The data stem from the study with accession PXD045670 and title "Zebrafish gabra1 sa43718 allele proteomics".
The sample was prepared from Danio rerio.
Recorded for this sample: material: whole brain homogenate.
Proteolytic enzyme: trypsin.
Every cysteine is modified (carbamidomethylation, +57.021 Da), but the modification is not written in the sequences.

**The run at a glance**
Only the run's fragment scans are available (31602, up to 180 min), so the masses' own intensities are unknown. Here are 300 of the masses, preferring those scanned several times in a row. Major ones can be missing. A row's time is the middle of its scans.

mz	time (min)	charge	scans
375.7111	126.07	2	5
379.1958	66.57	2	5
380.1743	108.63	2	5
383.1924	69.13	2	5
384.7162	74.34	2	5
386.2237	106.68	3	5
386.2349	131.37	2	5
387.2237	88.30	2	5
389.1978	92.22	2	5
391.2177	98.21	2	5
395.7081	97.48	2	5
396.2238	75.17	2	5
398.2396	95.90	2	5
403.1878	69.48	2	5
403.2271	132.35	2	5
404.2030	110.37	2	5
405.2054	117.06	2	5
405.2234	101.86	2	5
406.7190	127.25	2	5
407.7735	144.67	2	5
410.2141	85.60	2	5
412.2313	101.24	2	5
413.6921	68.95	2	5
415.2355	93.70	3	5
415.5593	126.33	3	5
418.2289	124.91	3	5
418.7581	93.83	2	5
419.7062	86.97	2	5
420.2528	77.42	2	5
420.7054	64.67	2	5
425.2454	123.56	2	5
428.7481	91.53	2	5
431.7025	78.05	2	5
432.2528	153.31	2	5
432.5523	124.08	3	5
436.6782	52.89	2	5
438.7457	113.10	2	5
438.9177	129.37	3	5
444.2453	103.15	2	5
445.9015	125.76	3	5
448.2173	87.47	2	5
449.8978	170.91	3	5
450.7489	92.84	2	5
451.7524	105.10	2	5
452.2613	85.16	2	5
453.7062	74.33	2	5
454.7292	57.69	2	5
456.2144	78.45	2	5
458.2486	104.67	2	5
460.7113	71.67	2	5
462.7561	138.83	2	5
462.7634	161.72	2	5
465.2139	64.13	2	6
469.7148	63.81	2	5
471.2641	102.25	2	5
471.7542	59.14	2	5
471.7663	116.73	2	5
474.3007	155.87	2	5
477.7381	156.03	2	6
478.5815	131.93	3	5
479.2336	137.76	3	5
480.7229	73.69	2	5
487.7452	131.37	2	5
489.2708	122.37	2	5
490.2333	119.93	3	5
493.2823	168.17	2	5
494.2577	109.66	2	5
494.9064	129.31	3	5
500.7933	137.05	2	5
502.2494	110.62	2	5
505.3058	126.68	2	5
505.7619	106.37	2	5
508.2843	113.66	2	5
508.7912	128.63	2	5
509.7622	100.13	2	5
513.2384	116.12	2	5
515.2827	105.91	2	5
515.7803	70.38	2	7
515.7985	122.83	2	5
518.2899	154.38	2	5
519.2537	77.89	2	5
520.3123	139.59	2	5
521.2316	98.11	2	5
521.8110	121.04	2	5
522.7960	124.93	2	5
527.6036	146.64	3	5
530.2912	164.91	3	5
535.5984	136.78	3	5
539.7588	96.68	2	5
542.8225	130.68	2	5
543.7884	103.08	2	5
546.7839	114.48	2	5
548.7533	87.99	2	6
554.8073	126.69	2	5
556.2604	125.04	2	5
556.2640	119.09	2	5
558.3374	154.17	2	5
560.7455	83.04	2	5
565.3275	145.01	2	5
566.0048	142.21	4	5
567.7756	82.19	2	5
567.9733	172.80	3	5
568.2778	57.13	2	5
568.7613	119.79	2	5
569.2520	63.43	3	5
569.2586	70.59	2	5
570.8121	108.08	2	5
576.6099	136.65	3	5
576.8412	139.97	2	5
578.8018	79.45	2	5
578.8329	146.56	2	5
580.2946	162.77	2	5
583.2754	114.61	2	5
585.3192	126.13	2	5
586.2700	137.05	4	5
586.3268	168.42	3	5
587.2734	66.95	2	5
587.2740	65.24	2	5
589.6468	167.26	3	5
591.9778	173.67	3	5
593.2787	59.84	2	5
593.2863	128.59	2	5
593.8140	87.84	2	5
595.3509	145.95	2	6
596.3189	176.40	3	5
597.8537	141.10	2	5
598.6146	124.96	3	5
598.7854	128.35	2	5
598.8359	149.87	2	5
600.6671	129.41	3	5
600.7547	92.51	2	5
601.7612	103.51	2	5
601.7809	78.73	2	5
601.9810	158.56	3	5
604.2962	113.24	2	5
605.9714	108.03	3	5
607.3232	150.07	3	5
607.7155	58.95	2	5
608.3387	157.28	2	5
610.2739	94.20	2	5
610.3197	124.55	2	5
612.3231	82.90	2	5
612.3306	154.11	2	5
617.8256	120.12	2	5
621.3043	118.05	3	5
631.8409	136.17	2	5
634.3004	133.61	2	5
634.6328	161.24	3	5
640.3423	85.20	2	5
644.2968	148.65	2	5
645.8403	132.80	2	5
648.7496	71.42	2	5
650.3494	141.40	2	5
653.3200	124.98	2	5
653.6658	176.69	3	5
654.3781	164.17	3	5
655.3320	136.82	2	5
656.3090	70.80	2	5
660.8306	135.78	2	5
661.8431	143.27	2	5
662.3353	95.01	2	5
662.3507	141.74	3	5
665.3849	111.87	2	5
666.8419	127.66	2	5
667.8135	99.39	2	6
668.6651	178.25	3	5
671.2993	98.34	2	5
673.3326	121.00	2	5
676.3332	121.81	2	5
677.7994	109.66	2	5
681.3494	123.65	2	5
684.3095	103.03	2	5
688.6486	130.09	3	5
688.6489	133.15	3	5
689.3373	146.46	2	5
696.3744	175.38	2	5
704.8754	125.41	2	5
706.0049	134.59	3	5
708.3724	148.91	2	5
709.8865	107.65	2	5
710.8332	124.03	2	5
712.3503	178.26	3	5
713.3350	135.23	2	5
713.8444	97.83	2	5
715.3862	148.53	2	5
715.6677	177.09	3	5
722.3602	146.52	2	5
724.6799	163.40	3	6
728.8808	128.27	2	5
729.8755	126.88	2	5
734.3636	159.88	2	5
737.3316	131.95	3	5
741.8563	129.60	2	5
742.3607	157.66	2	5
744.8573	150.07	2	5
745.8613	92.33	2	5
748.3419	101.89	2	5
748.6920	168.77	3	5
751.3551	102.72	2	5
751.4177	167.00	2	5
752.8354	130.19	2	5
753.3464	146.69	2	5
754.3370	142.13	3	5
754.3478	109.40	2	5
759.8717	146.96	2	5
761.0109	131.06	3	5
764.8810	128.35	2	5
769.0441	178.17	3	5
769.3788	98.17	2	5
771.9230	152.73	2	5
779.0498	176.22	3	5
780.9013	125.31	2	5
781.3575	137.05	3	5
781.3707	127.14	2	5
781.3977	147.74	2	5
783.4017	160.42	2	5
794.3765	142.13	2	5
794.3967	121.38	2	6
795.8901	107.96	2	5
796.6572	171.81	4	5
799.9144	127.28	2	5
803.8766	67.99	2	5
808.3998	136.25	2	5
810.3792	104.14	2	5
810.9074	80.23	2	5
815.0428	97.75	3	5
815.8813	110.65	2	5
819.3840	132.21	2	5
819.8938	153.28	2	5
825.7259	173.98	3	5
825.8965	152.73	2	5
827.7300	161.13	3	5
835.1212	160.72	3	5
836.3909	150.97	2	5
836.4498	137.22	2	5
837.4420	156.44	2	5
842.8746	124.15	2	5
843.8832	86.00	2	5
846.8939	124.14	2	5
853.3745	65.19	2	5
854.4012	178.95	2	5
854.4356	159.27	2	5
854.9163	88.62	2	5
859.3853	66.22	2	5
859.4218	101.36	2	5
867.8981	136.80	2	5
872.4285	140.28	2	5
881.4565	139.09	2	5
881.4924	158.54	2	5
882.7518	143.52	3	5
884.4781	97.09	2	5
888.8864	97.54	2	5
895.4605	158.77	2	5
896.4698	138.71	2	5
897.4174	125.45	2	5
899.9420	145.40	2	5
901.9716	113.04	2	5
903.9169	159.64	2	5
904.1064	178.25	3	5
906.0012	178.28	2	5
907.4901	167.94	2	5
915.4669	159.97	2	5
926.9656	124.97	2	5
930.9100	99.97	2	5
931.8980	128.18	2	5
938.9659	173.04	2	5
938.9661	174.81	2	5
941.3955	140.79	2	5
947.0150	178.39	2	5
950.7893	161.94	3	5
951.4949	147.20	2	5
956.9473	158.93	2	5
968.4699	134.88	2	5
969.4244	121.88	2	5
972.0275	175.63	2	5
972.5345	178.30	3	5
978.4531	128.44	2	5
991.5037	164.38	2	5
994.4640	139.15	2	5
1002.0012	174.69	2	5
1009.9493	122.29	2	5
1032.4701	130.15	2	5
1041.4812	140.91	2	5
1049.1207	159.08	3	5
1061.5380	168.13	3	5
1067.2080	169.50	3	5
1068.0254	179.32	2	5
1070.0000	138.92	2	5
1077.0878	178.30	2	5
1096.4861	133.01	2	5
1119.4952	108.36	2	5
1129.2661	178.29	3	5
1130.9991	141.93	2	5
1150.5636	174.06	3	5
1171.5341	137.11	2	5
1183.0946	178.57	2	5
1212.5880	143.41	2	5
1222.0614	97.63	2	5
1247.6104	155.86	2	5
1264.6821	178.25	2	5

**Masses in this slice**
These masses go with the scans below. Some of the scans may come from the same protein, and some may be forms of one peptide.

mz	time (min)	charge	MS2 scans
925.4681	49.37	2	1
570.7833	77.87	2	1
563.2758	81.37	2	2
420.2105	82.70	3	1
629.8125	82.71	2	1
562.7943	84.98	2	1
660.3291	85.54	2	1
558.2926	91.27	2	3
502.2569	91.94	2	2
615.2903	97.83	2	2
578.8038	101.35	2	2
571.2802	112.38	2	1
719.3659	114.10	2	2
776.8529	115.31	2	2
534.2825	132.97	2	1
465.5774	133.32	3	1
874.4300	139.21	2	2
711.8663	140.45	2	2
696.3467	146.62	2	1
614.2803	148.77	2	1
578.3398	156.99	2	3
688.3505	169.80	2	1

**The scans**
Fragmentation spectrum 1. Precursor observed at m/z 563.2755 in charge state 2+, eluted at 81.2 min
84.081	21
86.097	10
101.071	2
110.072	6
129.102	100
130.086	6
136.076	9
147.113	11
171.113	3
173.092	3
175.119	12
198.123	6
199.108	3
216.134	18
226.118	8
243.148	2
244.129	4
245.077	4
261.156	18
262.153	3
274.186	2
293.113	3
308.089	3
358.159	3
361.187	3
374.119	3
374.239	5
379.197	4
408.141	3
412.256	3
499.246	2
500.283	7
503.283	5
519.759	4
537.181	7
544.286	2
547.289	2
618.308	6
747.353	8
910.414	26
Proposed peptide: SKYEDEINK (very strong, 99%)
Protein: Uncharacterized protein LOC100009654 (wu:fb58f07, A2RV44)
Annotation: y1 at 147.113; y2 at 261.156; y3 at 374.239; y4 at 503.283; y5 at 618.308; y6 at 747.353; y7 at 910.414; y8²⁺ at 519.759; b2 at 216.134; b3 at 379.197; y1-H2O at 129.102; y1-NH3 at 130.086; y2-NH3 at 244.129; b2-H2O at 198.123; b2-NH3 at 199.108; b3-H2O at 361.187; ED internal at 245.077; YE internal at 293.113; DEI internal at 358.159; EDE internal at 374.119; YED internal at 408.141; YEDE internal at 537.181; immonium K-NH3 at 84.081; immonium L/I at 86.097; immonium Y at 136.076

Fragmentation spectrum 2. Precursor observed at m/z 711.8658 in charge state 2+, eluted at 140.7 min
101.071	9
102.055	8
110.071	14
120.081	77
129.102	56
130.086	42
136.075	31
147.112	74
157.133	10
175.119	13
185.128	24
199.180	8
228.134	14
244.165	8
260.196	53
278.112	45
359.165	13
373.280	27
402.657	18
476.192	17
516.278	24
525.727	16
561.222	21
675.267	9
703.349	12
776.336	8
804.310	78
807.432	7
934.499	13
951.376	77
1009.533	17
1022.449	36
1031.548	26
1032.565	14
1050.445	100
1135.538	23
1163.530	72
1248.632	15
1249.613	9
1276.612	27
Proposed peptide: RSDSDNEFVLLK (very strong, 99%)
Protein: Uncharacterized protein LOC100009654 (wu:fb58f07, A2RV44)
Annotation: y1 at 147.112; y2 at 260.196; y3 at 373.280; b3 at 359.165; b5 at 561.222; b6 at 675.267; b7 at 804.310; b7²⁺ at 402.657; b8 at 951.376; b8²⁺ at 476.192; b9 at 1050.445; b9²⁺ at 525.727; b10 at 1163.530; b11 at 1276.612; y1-H2O at 129.102; y1-NH3 at 130.086; a9 at 1022.449; a10 at 1135.538; p-NH3²⁺ at 703.349; immonium E at 102.055; immonium F at 120.081

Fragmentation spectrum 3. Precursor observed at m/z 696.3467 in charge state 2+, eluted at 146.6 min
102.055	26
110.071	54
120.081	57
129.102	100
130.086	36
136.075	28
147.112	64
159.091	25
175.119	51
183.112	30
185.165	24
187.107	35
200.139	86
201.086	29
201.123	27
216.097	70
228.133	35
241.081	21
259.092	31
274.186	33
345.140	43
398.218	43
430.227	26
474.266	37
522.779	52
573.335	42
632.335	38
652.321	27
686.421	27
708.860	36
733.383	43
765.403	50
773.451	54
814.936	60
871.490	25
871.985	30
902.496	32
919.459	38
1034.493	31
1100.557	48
Proposed peptide: NLDM(ox)ESIVAEVR (very strong, 99%)
Protein: Uncharacterized protein LOC100009654 (wu:fb58f07, A2RV44)
Annotation: y1 at 175.119; y2 at 274.186; y4 at 474.266; y5 at 573.335; y6 at 686.421; y7 at 773.451; y8 at 902.496; b2 at 228.133; y10-CH4SO at 1100.557; a2 at 200.139; immonium E at 102.055

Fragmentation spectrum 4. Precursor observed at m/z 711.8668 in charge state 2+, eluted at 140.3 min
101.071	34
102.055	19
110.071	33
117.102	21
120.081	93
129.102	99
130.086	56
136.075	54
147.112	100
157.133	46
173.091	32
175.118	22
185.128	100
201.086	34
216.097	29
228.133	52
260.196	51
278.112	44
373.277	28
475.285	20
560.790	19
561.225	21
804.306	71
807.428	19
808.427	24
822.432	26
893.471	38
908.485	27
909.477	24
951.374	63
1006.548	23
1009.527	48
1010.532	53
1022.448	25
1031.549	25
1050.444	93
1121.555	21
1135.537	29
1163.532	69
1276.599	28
Same precursor as scan 2 and at about the same time. The peaks in common include that scan's b7, b8, b9, b10, b11, y1, y2 and y3.
Proposed peptide: RSDSDNEFVLLK (very strong, 99%)
Protein: Uncharacterized protein LOC100009654 (wu:fb58f07, A2RV44)
Annotation: y1 at 147.112; y2 at 260.196; y3 at 373.277; b5 at 561.225; b7 at 804.306; b8 at 951.374; b9 at 1050.444; b10 at 1163.532; b11 at 1276.599; y1-H2O at 129.102; y1-NH3 at 130.086; a9 at 1022.448; a10 at 1135.537; immonium E at 102.055; immonium F at 120.081
Probably mixed in: LAVQTTANFNTIK/2 at m/z 710.89, with b2 at 185.128; y4 at 475.285; y7 at 807.428; y8 at 908.485; y9 at 1009.527

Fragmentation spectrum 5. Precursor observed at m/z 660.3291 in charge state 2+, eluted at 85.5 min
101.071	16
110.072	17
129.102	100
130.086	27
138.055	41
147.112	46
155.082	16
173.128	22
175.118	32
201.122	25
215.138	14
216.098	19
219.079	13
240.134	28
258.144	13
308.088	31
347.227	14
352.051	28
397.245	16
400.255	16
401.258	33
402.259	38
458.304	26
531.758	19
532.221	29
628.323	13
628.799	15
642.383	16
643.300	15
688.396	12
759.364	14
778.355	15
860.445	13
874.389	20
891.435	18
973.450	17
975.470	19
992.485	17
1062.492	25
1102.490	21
Proposed peptide: GSLSDGDKLDNAK (very strong, 99%)
Protein: Plastin-3 (pls3, Q6DG81)
Annotation: y1 at 147.112; y6 at 688.396; y8 at 860.445; y9 at 975.470; y10²⁺ at 531.758; b3 at 258.144; b11 at 1102.490; y1-H2O at 129.102; y1-NH3 at 130.086; y2-NH3 at 201.122; b3-H2O at 240.134

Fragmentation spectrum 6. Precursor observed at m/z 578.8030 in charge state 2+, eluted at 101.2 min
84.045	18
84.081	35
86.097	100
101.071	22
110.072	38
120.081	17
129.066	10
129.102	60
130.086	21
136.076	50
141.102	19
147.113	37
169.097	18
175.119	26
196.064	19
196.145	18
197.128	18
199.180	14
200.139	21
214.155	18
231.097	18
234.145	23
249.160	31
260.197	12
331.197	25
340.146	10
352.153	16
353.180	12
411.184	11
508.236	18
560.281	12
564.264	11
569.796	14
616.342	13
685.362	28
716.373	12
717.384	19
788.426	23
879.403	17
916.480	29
Proposed peptide: (pyro)-QLQSCPILSK (very weak, 35%); or EPTIHTFPSK (very weak, 30%)
Protein: Kelch-like ECH-associated protein 1A (keap1a, Q1ECZ2), if the peptide is right
Annotation (top candidate): y1 at 147.113; y2 at 234.145; y6 at 717.384; b3 at 353.180; y1-H2O at 129.102; y1-NH3 at 130.086; a1 at 84.045; a2 at 197.128; p-H2O²⁺ at 569.796; immonium K-NH3 at 84.081; immonium L/I at 86.097; immonium Q at 101.071

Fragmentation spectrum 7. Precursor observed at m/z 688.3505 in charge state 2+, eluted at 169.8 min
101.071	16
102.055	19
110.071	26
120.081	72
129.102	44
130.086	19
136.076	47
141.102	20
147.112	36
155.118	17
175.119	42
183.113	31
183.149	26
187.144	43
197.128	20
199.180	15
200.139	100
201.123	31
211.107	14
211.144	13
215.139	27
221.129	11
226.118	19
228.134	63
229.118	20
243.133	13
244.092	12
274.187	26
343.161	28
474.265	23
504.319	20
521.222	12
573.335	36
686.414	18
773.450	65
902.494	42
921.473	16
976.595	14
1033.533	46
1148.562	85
Relative to scan 3, this peptide measures about 15.99 Da lighter. The peaks in common include scan 3's b2, y1, y2, y4, y5, y6, y7 and y8.
Proposed peptide: NLDMESIVAEVR (very strong, 99%)
Protein: Uncharacterized protein LOC100009654 (wu:fb58f07, A2RV44)
Annotation: y1 at 175.119; y2 at 274.187; y4 at 474.265; y5 at 573.335; y6 at 686.414; y7 at 773.450; y8 at 902.494; y9 at 1033.533; y10 at 1148.562; b2 at 228.134; b3 at 343.161; b2-NH3 at 211.107; a2 at 200.139; SI-H2O internal at 183.113; SI internal at 201.123; LD internal at 229.118; immonium E at 102.055

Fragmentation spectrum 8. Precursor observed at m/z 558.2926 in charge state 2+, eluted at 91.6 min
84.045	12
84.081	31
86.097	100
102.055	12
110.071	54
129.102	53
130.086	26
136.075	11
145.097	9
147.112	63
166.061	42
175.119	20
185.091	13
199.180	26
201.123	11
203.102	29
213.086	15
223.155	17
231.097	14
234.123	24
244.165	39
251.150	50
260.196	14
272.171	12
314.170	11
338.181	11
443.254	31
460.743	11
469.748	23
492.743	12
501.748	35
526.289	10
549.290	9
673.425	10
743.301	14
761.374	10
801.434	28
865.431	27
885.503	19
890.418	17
Proposed peptide: IHSEM(ox)ELIK (very strong, 99%)
Protein: Uncharacterized protein LOC100009654 (wu:fb58f07, A2RV44)
Annotation: y1 at 147.112; y2 at 260.196; y7 at 865.431; y8²⁺ at 501.748; b2 at 251.150; b3 at 338.181; b6 at 743.301; y1-H2O at 129.102; y1-NH3 at 130.086; y6-NH3 at 761.374; y7-CH4SO at 801.434; y8-CH4SO²⁺ at 469.748; y8-H2O²⁺ at 492.743; a2 at 223.155; p-CH4SO²⁺ at 526.289; p-H2O²⁺ at 549.290; immonium E-H2O at 84.045; immonium K-NH3 at 84.081; immonium L/I at 86.097; immonium E at 102.055; immonium H at 110.071

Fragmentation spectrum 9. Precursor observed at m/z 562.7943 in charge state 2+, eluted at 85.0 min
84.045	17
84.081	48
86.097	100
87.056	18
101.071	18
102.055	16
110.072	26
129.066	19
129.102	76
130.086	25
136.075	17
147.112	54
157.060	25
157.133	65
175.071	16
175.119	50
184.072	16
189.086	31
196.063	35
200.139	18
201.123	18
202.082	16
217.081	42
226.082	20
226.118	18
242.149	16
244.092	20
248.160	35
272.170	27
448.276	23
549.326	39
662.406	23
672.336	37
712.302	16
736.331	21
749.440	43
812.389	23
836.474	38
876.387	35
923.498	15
Proposed peptide: GGSSSSLTTVTK (very strong, 99%)
Protein: Uncharacterized protein LOC100009654 (wu:fb58f07, A2RV44)
Annotation: y1 at 147.112; y2 at 248.160; y4 at 448.276; y5 at 549.326; y6 at 662.406; y7 at 749.440; y8 at 836.474; y9 at 923.498; b3 at 202.082; y1-H2O at 129.102; y1-NH3 at 130.086; b3-H2O at 184.072; a2 at 87.056; immonium K-NH3 at 84.081; immonium L/I at 86.097

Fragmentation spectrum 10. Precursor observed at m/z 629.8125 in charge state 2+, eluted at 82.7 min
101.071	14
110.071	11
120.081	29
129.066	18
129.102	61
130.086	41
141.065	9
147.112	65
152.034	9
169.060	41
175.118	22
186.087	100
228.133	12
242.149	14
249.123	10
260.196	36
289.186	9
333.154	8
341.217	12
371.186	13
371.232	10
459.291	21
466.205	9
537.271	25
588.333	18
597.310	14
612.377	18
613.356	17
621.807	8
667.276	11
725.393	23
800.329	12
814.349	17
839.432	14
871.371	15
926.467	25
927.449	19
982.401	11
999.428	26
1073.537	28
Proposed peptide: GQFSNHEAQIK (very strong, 99%)
Protein: Uncharacterized protein LOC100009654 (wu:fb58f07, A2RV44)
Annotation: y1 at 147.112; y2 at 260.196; y4 at 459.291; y5 at 588.333; y6 at 725.393; y7 at 839.432; y8 at 926.467; y9 at 1073.537; y9²⁺ at 537.271; b2 at 186.087; b3 at 333.154; b7 at 800.329; b8 at 871.371; b9 at 999.428; y1-H2O at 129.102; y1-NH3 at 130.086; y3-NH3 at 371.232; b2-NH3 at 169.060; b9-NH3 at 982.401; QI internal at 242.149; HEAQ internal at 466.205; immonium Q at 101.071; immonium H at 110.071; immonium F at 120.081

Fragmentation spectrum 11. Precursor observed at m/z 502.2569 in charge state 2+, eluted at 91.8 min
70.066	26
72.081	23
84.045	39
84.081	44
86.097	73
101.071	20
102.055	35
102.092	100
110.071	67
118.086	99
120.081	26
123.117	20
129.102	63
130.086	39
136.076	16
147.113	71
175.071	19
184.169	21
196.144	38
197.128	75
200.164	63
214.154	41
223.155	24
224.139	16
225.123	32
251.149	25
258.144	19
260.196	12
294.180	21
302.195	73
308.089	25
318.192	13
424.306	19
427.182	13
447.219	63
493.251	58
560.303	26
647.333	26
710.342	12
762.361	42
Proposed peptide: QLDSLGNEK (very strong, 99%)
Protein: Uncharacterized protein LOC100009654 (wu:fb58f07, A2RV44)
Annotation: y1 at 147.113; y4 at 447.219; y5 at 560.303; y6 at 647.333; y7 at 762.361; y1-H2O at 129.102; y1-NH3 at 130.086; y2-H2O at 258.144; b2-H2O at 224.139; b2-NH3 at 225.123; b4-NH3 at 427.182; b7-H2O at 710.342; a1 at 101.071; a2 at 214.154; p-H2O²⁺ at 493.251; immonium E-H2O at 84.045; immonium K-NH3 at 84.081; immonium L/I at 86.097; immonium E at 102.055

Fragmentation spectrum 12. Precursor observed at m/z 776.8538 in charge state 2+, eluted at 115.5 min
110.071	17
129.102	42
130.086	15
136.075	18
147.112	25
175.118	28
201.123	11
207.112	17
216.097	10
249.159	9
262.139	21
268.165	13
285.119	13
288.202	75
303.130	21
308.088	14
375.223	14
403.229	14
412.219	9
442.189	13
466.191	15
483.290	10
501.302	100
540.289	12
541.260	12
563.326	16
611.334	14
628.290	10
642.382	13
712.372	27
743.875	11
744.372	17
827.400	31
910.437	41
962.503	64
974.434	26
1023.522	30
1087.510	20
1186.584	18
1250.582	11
Proposed peptide: SSQYLM(ox)DTAHDLR (very strong, 99%)
Protein: Leucine--tRNA ligase, cytoplasmic (lars1b, A0AC58IBG7)
Annotation: y1 at 175.118; y2 at 288.202; y3 at 403.229; y4 at 540.289; y6 at 712.372; y7 at 827.400; y8 at 974.434; y9 at 1087.510; y10 at 1250.582; b3 at 303.130; b4 at 466.191; y8-CH4SO at 910.437; y9-CH4SO at 1023.522; y10-CH4SO at 1186.584; b3-H2O at 285.119; immonium H at 110.071; immonium Y at 136.075

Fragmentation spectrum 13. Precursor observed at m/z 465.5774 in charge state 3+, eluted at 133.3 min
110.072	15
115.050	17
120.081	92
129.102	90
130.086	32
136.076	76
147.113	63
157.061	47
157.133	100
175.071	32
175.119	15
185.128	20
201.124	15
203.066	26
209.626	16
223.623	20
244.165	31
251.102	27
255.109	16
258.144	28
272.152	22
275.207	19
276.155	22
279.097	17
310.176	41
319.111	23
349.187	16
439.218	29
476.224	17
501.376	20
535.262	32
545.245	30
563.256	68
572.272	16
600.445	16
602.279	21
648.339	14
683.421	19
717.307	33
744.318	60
Proposed peptide: SDSDNEFVLLKK (strong, 90%)
Protein: Uncharacterized protein LOC100009654 (wu:fb58f07, A2RV44)
Annotation: y1 at 147.113; y2 at 275.207; y4 at 501.376; y5 at 600.445; b2 at 203.066; y1-H2O at 129.102; y1-NH3 at 130.086; a2 at 175.071; immonium F at 120.081
Probably mixed in: DRFGSIDYYEK/3 at m/z 464.89, with y2 at 276.155; y3 at 439.218; b4 at 476.224; b5 at 563.256; y4 at 602.279; y5 at 717.307

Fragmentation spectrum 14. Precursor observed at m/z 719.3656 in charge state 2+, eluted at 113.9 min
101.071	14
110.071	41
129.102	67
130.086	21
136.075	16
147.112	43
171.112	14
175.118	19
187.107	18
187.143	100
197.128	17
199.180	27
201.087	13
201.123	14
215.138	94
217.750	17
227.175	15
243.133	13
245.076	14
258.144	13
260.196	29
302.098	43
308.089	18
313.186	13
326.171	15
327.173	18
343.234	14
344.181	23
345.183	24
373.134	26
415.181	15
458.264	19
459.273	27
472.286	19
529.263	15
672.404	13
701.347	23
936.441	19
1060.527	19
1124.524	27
Proposed peptide: TLVSTGGSVQVM(ox)DK (strong, 90%)
Protein: Uncharacterized protein LOC100009654 (wu:fb58f07, A2RV44)
Annotation: y1 at 147.112; y9 at 936.441; y11 at 1124.524; b2 at 215.138; y1-H2O at 129.102; y1-NH3 at 130.086; y11-CH4SO at 1060.527; b2-H2O at 197.128; a2 at 187.143; immonium Q at 101.071

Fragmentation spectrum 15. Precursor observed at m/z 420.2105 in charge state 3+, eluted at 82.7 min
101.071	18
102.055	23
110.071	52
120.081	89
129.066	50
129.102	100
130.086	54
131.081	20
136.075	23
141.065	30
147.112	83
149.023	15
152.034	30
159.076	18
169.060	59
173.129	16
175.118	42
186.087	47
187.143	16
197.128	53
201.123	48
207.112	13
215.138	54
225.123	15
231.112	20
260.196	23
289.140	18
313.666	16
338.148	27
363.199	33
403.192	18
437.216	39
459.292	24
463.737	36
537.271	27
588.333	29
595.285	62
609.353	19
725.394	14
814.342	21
Same neutral mass as scan 10, in a different charge state and at about the same time. The peaks in common include that scan's b2, y1, y2, y4, y5, y6 and y9²⁺.
Proposed peptide: GQFSNHEAQIK (very strong, 99%)
Protein: Uncharacterized protein LOC100009654 (wu:fb58f07, A2RV44)
Annotation: y1 at 147.112; y2 at 260.196; y4 at 459.292; y5 at 588.333; y6 at 725.394; y6²⁺ at 363.199; y8²⁺ at 463.737; y9²⁺ at 537.271; b2 at 186.087; y1-H2O at 129.102; y1-NH3 at 130.086; b2-NH3 at 169.060; immonium Q at 101.071; immonium E at 102.055; immonium H at 110.071; immonium F at 120.081

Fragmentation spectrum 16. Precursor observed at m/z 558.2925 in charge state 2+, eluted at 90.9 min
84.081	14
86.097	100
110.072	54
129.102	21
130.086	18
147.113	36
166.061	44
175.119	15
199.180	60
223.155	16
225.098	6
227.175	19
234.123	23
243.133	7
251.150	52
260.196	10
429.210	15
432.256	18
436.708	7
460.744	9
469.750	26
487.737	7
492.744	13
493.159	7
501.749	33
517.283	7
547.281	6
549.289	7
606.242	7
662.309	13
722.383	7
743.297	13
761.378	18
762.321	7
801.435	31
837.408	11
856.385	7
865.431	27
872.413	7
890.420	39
Same precursor as scan 8. The peaks in common include that scan's b2, b6, y1, y2, y7 and y8²⁺.
Proposed peptide: IHSEM(ox)ELIK (very strong, 99%)
Protein: Uncharacterized protein LOC100009654 (wu:fb58f07, A2RV44)
Annotation: y1 at 147.113; y2 at 260.196; y7 at 865.431; y8²⁺ at 501.749; b2 at 251.150; b6 at 743.297; b7 at 856.385; y1-H2O at 129.102; y1-NH3 at 130.086; y6-NH3 at 761.378; y7-CH4SO at 801.435; y8-CH4SO²⁺ at 469.750; y8-H2O²⁺ at 492.744; a2 at 223.155; p-H2O²⁺ at 549.289; HS internal at 225.098; EL internal at 243.133; SEM(ox)E internal at 493.159; immonium K-NH3 at 84.081; immonium L/I at 86.097; immonium H at 110.072
Probably mixed in: LIEVDDERK/2 at m/z 558.80, with b2 at 227.175; y3 at 432.256; y4 at 547.281; y5 at 662.309; y7 at 890.420

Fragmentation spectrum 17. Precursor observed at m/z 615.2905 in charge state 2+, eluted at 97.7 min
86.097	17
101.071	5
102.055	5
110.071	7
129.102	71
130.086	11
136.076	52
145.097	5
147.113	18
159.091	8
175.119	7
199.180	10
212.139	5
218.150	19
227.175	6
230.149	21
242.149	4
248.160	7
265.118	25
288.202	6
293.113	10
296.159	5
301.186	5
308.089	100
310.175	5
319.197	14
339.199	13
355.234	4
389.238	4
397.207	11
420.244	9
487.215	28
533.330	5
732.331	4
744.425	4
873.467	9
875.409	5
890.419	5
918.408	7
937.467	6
Proposed peptide: YEEM(ox)QLTATK (very strong, 99%)
Protein: Uncharacterized protein LOC100009654 (wu:fb58f07, A2RV44)
Annotation: y1 at 147.113; y2 at 248.160; y3 at 319.197; y4 at 420.244; y5 at 533.330; y8 at 937.467; b2 at 293.113; y1-H2O at 129.102; y1-NH3 at 130.086; y2-H2O at 230.149; y3-H2O at 301.186; y7-CH4SO at 744.425; y8-CH4SO at 873.467; a2 at 265.118; immonium L/I at 86.097; immonium Q at 101.071; immonium E at 102.055; immonium Y at 136.076

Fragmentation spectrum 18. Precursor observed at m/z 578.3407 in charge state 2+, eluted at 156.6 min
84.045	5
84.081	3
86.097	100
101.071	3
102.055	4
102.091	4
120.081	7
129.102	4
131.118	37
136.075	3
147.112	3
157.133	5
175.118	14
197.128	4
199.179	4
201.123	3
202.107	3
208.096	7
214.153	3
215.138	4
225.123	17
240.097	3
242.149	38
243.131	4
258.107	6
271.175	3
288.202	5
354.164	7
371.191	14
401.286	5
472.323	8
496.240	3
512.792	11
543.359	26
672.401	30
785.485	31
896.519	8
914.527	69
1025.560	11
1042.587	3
Proposed peptide: LQELEAALLR (very strong, 99%)
Protein: Uncharacterized protein LOC100009654 (wu:fb58f07, A2RV44)
Annotation: y1 at 175.118; y2 at 288.202; y3 at 401.286; y4 at 472.323; y5 at 543.359; y6 at 672.401; y7 at 785.485; y8 at 914.527; y9 at 1042.587; b2 at 242.149; b3 at 371.191; y2-NH3 at 271.175; y8-H2O at 896.519; y9-NH3 at 1025.560; y9-H2O²⁺ at 512.792; b2-NH3 at 225.123; b3-NH3 at 354.164; a2 at 214.153; EL-CO internal at 215.138; QE-H2O internal at 240.097; EL internal at 243.131; QE internal at 258.107; immonium E-H2O at 84.045; immonium L/I at 86.097; immonium Q at 101.071; immonium E at 102.055

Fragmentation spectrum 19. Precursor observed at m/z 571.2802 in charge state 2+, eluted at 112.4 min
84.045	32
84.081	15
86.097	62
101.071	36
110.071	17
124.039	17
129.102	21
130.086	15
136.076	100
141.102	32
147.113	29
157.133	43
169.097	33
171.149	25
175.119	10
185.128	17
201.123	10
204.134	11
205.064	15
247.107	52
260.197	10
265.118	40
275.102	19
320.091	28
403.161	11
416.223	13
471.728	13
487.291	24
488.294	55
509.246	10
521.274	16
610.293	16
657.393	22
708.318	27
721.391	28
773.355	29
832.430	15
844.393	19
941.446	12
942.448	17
Proposed peptide: EYQSLM(ox)NIK (very strong, 99%)
Protein: Uncharacterized protein LOC100009654 (wu:fb58f07, A2RV44)
Annotation: y1 at 147.113; y2 at 260.197; y4 at 521.274; y6 at 721.391; y1-H2O at 129.102; y1-NH3 at 130.086; y6-CH4SO at 657.393; y7-NH3 at 832.430; y7-H2O²⁺ at 416.223; b2-H2O at 275.102; b3-H2O at 403.161; a2 at 265.118; immonium E-H2O at 84.045; immonium K-NH3 at 84.081; immonium L/I at 86.097; immonium Q at 101.071; immonium Y at 136.076
Probably mixed in: VVPAYTGNYR/2 at m/z 570.30, with y1 at 175.119; y4 at 509.246; y5 at 610.293; y6 at 773.355; y7 at 844.393; y8 at 941.446

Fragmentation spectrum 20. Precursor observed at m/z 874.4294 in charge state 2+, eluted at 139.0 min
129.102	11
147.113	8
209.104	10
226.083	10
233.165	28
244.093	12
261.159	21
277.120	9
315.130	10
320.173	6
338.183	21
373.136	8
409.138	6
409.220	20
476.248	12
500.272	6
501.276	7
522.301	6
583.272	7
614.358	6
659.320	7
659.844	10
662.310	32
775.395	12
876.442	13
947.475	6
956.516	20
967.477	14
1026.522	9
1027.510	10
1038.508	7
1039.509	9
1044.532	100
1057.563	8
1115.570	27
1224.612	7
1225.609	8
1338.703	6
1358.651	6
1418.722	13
Proposed peptide: LFENEAPATIGENTNK (very strong, 99%)
Protein: Leucine--tRNA ligase, cytoplasmic (lars1b, A0AC58IBG7)
Annotation: y1 at 147.113; y4 at 476.248; y6 at 662.310; y7 at 775.395; y8 at 876.442; y9 at 947.475; y10 at 1044.532; y11 at 1115.570; y13 at 1358.651; b2 at 261.159; y1-H2O at 129.102; y10-H2O at 1026.522; y10-NH3 at 1027.510; a2 at 233.165; EN-H2O internal at 226.083; EN internal at 244.093; FE internal at 277.120; NEA internal at 315.130; ENE internal at 373.136
Probably mixed in: SIHALSVAPSTVGDYTK/2 at m/z 873.46, with b3 at 338.183; b4 at 409.220; b5 at 522.301; y5 at 583.272; y9 at 967.477; y10 at 1038.508; y12 at 1224.612

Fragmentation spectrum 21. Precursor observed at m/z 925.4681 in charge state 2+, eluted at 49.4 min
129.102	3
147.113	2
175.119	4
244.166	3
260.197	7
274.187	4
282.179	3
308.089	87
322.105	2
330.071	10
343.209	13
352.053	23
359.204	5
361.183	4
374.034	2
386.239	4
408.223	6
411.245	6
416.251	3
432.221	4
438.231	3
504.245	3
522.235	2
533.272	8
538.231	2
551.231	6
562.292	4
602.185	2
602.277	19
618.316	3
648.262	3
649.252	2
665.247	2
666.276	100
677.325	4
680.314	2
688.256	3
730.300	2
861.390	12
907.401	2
Proposed peptide: FQEKVESLEKEAAGER (strong, 90%)
Protein: Amyloid-beta A4 protein (wu:fc43a03, B0V0E5)
Annotation: y1 at 175.119; y3 at 361.183; y4 at 432.221; b4 at 533.272

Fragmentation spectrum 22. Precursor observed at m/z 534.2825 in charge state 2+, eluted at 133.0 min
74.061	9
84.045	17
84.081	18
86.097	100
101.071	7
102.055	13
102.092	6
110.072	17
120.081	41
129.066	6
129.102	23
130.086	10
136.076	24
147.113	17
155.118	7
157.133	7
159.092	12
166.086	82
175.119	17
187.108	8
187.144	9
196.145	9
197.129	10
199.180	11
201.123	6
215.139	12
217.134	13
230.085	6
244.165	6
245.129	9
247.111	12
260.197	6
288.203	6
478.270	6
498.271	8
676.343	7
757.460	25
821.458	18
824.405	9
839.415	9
Proposed peptide: VM(ox)PFVAM(ox)IK (strong, 90%)
Protein: Leucine--tRNA ligase, cytoplasmic (lars1b, A0AC58IBG7)
Annotation: y1 at 147.113; y2 at 260.197; y4 at 478.270; y7 at 821.458; b2 at 247.111; y1-H2O at 129.102; y1-NH3 at 130.086; y7-CH4SO at 757.460; immonium K-NH3 at 84.081; immonium L/I at 86.097; immonium F at 120.081

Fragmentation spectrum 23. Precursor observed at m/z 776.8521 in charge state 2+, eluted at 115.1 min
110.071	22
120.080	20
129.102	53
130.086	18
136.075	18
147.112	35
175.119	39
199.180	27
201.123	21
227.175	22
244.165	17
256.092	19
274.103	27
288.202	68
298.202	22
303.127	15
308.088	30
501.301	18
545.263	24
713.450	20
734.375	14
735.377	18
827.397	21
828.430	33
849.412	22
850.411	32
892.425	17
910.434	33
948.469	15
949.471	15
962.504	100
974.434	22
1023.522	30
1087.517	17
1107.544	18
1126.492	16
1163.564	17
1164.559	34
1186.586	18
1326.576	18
Same precursor as scan 12 and at about the same time. Shared peaks include scan 12's b3, y1, y2, y7, y8 and y9.
Proposed peptide: SSQYLM(ox)DTAHDLR (strong, 90%)
Protein: Leucine--tRNA ligase, cytoplasmic (lars1b, A0AC58IBG7)
Annotation: y1 at 175.119; y2 at 288.202; y7 at 827.397; y8 at 974.434; y9 at 1087.517; b3 at 303.127; y8-CH4SO at 910.434; y9-CH4SO at 1023.522; y10-CH4SO at 1186.586; immonium H at 110.071; immonium Y at 136.075
Probably mixed in: ASDLGGTVDTGSAGSVR/2 at m/z 775.38, with b3 at 274.103; y8 at 734.375; y10 at 948.469; y13 at 1163.564

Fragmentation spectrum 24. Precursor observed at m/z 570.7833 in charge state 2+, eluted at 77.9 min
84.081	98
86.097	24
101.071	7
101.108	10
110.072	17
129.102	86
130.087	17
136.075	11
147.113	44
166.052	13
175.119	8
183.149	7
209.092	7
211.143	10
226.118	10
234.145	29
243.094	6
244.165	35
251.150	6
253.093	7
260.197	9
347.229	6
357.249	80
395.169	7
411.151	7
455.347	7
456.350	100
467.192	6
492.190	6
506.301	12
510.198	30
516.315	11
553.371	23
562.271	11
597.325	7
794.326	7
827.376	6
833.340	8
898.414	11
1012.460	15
Proposed peptide: KNADDSYLSK (very strong, 99%)
Protein: Uncharacterized protein LOC100009654 (wu:fb58f07, A2RV44)
Annotation: y1 at 147.113; y2 at 234.145; y3 at 347.229; y5 at 597.325; y7 at 827.376; y8 at 898.414; y9 at 1012.460; b7 at 794.326; y1-H2O at 129.102; y1-NH3 at 130.087; b2-NH3 at 226.118; a1 at 101.108; p-NH3²⁺ at 562.271; immonium K-NH3 at 84.081; immonium L/I at 86.097; immonium Y at 136.075

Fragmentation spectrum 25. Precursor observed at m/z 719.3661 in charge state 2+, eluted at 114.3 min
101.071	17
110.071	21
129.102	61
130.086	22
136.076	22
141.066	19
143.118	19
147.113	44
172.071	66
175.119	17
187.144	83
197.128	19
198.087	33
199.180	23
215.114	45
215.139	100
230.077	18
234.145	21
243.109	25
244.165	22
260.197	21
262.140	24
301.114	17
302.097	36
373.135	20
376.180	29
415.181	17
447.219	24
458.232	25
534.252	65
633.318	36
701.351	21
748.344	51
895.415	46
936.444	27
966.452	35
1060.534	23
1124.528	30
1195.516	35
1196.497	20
Same precursor as scan 14 and at about the same time. Shared peaks include scan 14's b2, y1, y9 and y11.
Proposed peptide: TLVSTGGSVQVM(ox)DK (strong, 90%)
Protein: Uncharacterized protein LOC100009654 (wu:fb58f07, A2RV44)
Annotation: y1 at 147.113; y2 at 262.140; y9 at 936.444; y11 at 1124.528; b2 at 215.139; y1-H2O at 129.102; y1-NH3 at 130.086; y11-CH4SO at 1060.534; b2-H2O at 197.128; a2 at 187.144; immonium Q at 101.071

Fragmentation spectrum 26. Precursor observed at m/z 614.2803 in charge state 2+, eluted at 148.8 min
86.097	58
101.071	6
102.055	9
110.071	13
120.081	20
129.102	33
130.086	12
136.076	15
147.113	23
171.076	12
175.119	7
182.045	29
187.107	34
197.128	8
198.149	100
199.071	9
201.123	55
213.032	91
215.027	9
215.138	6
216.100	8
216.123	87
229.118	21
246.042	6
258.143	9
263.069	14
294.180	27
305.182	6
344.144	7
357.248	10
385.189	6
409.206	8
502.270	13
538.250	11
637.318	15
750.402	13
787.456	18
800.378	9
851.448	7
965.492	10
Proposed peptide: DM(ox)NTLVEDFK (very strong, 99%)
Protein: Uncharacterized protein LOC100009654 (wu:fb58f07, A2RV44)
Annotation: y1 at 147.113; y2 at 294.180; y3 at 409.206; y4 at 538.250; y5 at 637.318; y6 at 750.402; y7 at 851.448; y8 at 965.492; b2 at 263.069; y1-H2O at 129.102; y1-NH3 at 130.086; b2-CH4SO at 199.071; VED internal at 344.144; immonium L/I at 86.097; immonium E at 102.055; immonium F at 120.081

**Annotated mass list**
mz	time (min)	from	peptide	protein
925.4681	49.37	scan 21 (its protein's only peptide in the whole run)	FQEKVESLEKEAAGER	wu:fc43a03 (rests on one peptide)
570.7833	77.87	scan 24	KNADDSYLSK	wu:fb58f07
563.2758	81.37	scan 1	SKYEDEINK	wu:fb58f07
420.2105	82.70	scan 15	GQFSNHEAQIK	wu:fb58f07
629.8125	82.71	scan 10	GQFSNHEAQIK	wu:fb58f07
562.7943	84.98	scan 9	GGSSSSLTTVTK	wu:fb58f07
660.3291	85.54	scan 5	GSLSDGDKLDNAK	pls3
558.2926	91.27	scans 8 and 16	IHSEM(ox)ELIK	wu:fb58f07
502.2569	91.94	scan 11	QLDSLGNEK	wu:fb58f07
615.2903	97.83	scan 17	YEEM(ox)QLTATK	wu:fb58f07
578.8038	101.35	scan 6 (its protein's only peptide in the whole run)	(pyro)-QLQSCPILSK (only a guess)	keap1a, if the peptide is right (rests on one peptide)
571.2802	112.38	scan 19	EYQSLM(ox)NIK	wu:fb58f07
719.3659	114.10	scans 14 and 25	TLVSTGGSVQVM(ox)DK	wu:fb58f07
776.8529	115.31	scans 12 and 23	SSQYLM(ox)DTAHDLR	lars1b
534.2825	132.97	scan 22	VM(ox)PFVAM(ox)IK	lars1b
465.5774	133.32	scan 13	SDSDNEFVLLKK	wu:fb58f07
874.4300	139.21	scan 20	LFENEAPATIGENTNK	lars1b
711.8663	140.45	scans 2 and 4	RSDSDNEFVLLK	wu:fb58f07
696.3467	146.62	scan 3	NLDM(ox)ESIVAEVR	wu:fb58f07
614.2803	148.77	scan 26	DM(ox)NTLVEDFK	wu:fb58f07
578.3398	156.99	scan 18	LQELEAALLR	wu:fb58f07
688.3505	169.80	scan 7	NLDMESIVAEVR	wu:fb58f07

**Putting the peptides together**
- Scans 1, 2, 3, 4, 7, 8, 9, 10, 11, 13, 14, 15, 16, 17, 18, 19, 24, 25 and 26: 14 peptides of Uncharacterized protein LOC100009654 (wu:fb58f07, A2RV44). These scans cover residues 135-143, 152-192, 238-249, 271-280, 302-321, 338-347, 358-366, 437-448 and 462-475 of its 486 residues.
- Scans 12, 20, 22 and 23: 3 peptides of Leucine--tRNA ligase, cytoplasmic (lars1b, A0AC58IBG7). These scans cover residues 29-44, 899-911 and 990-998 of its 1176 residues.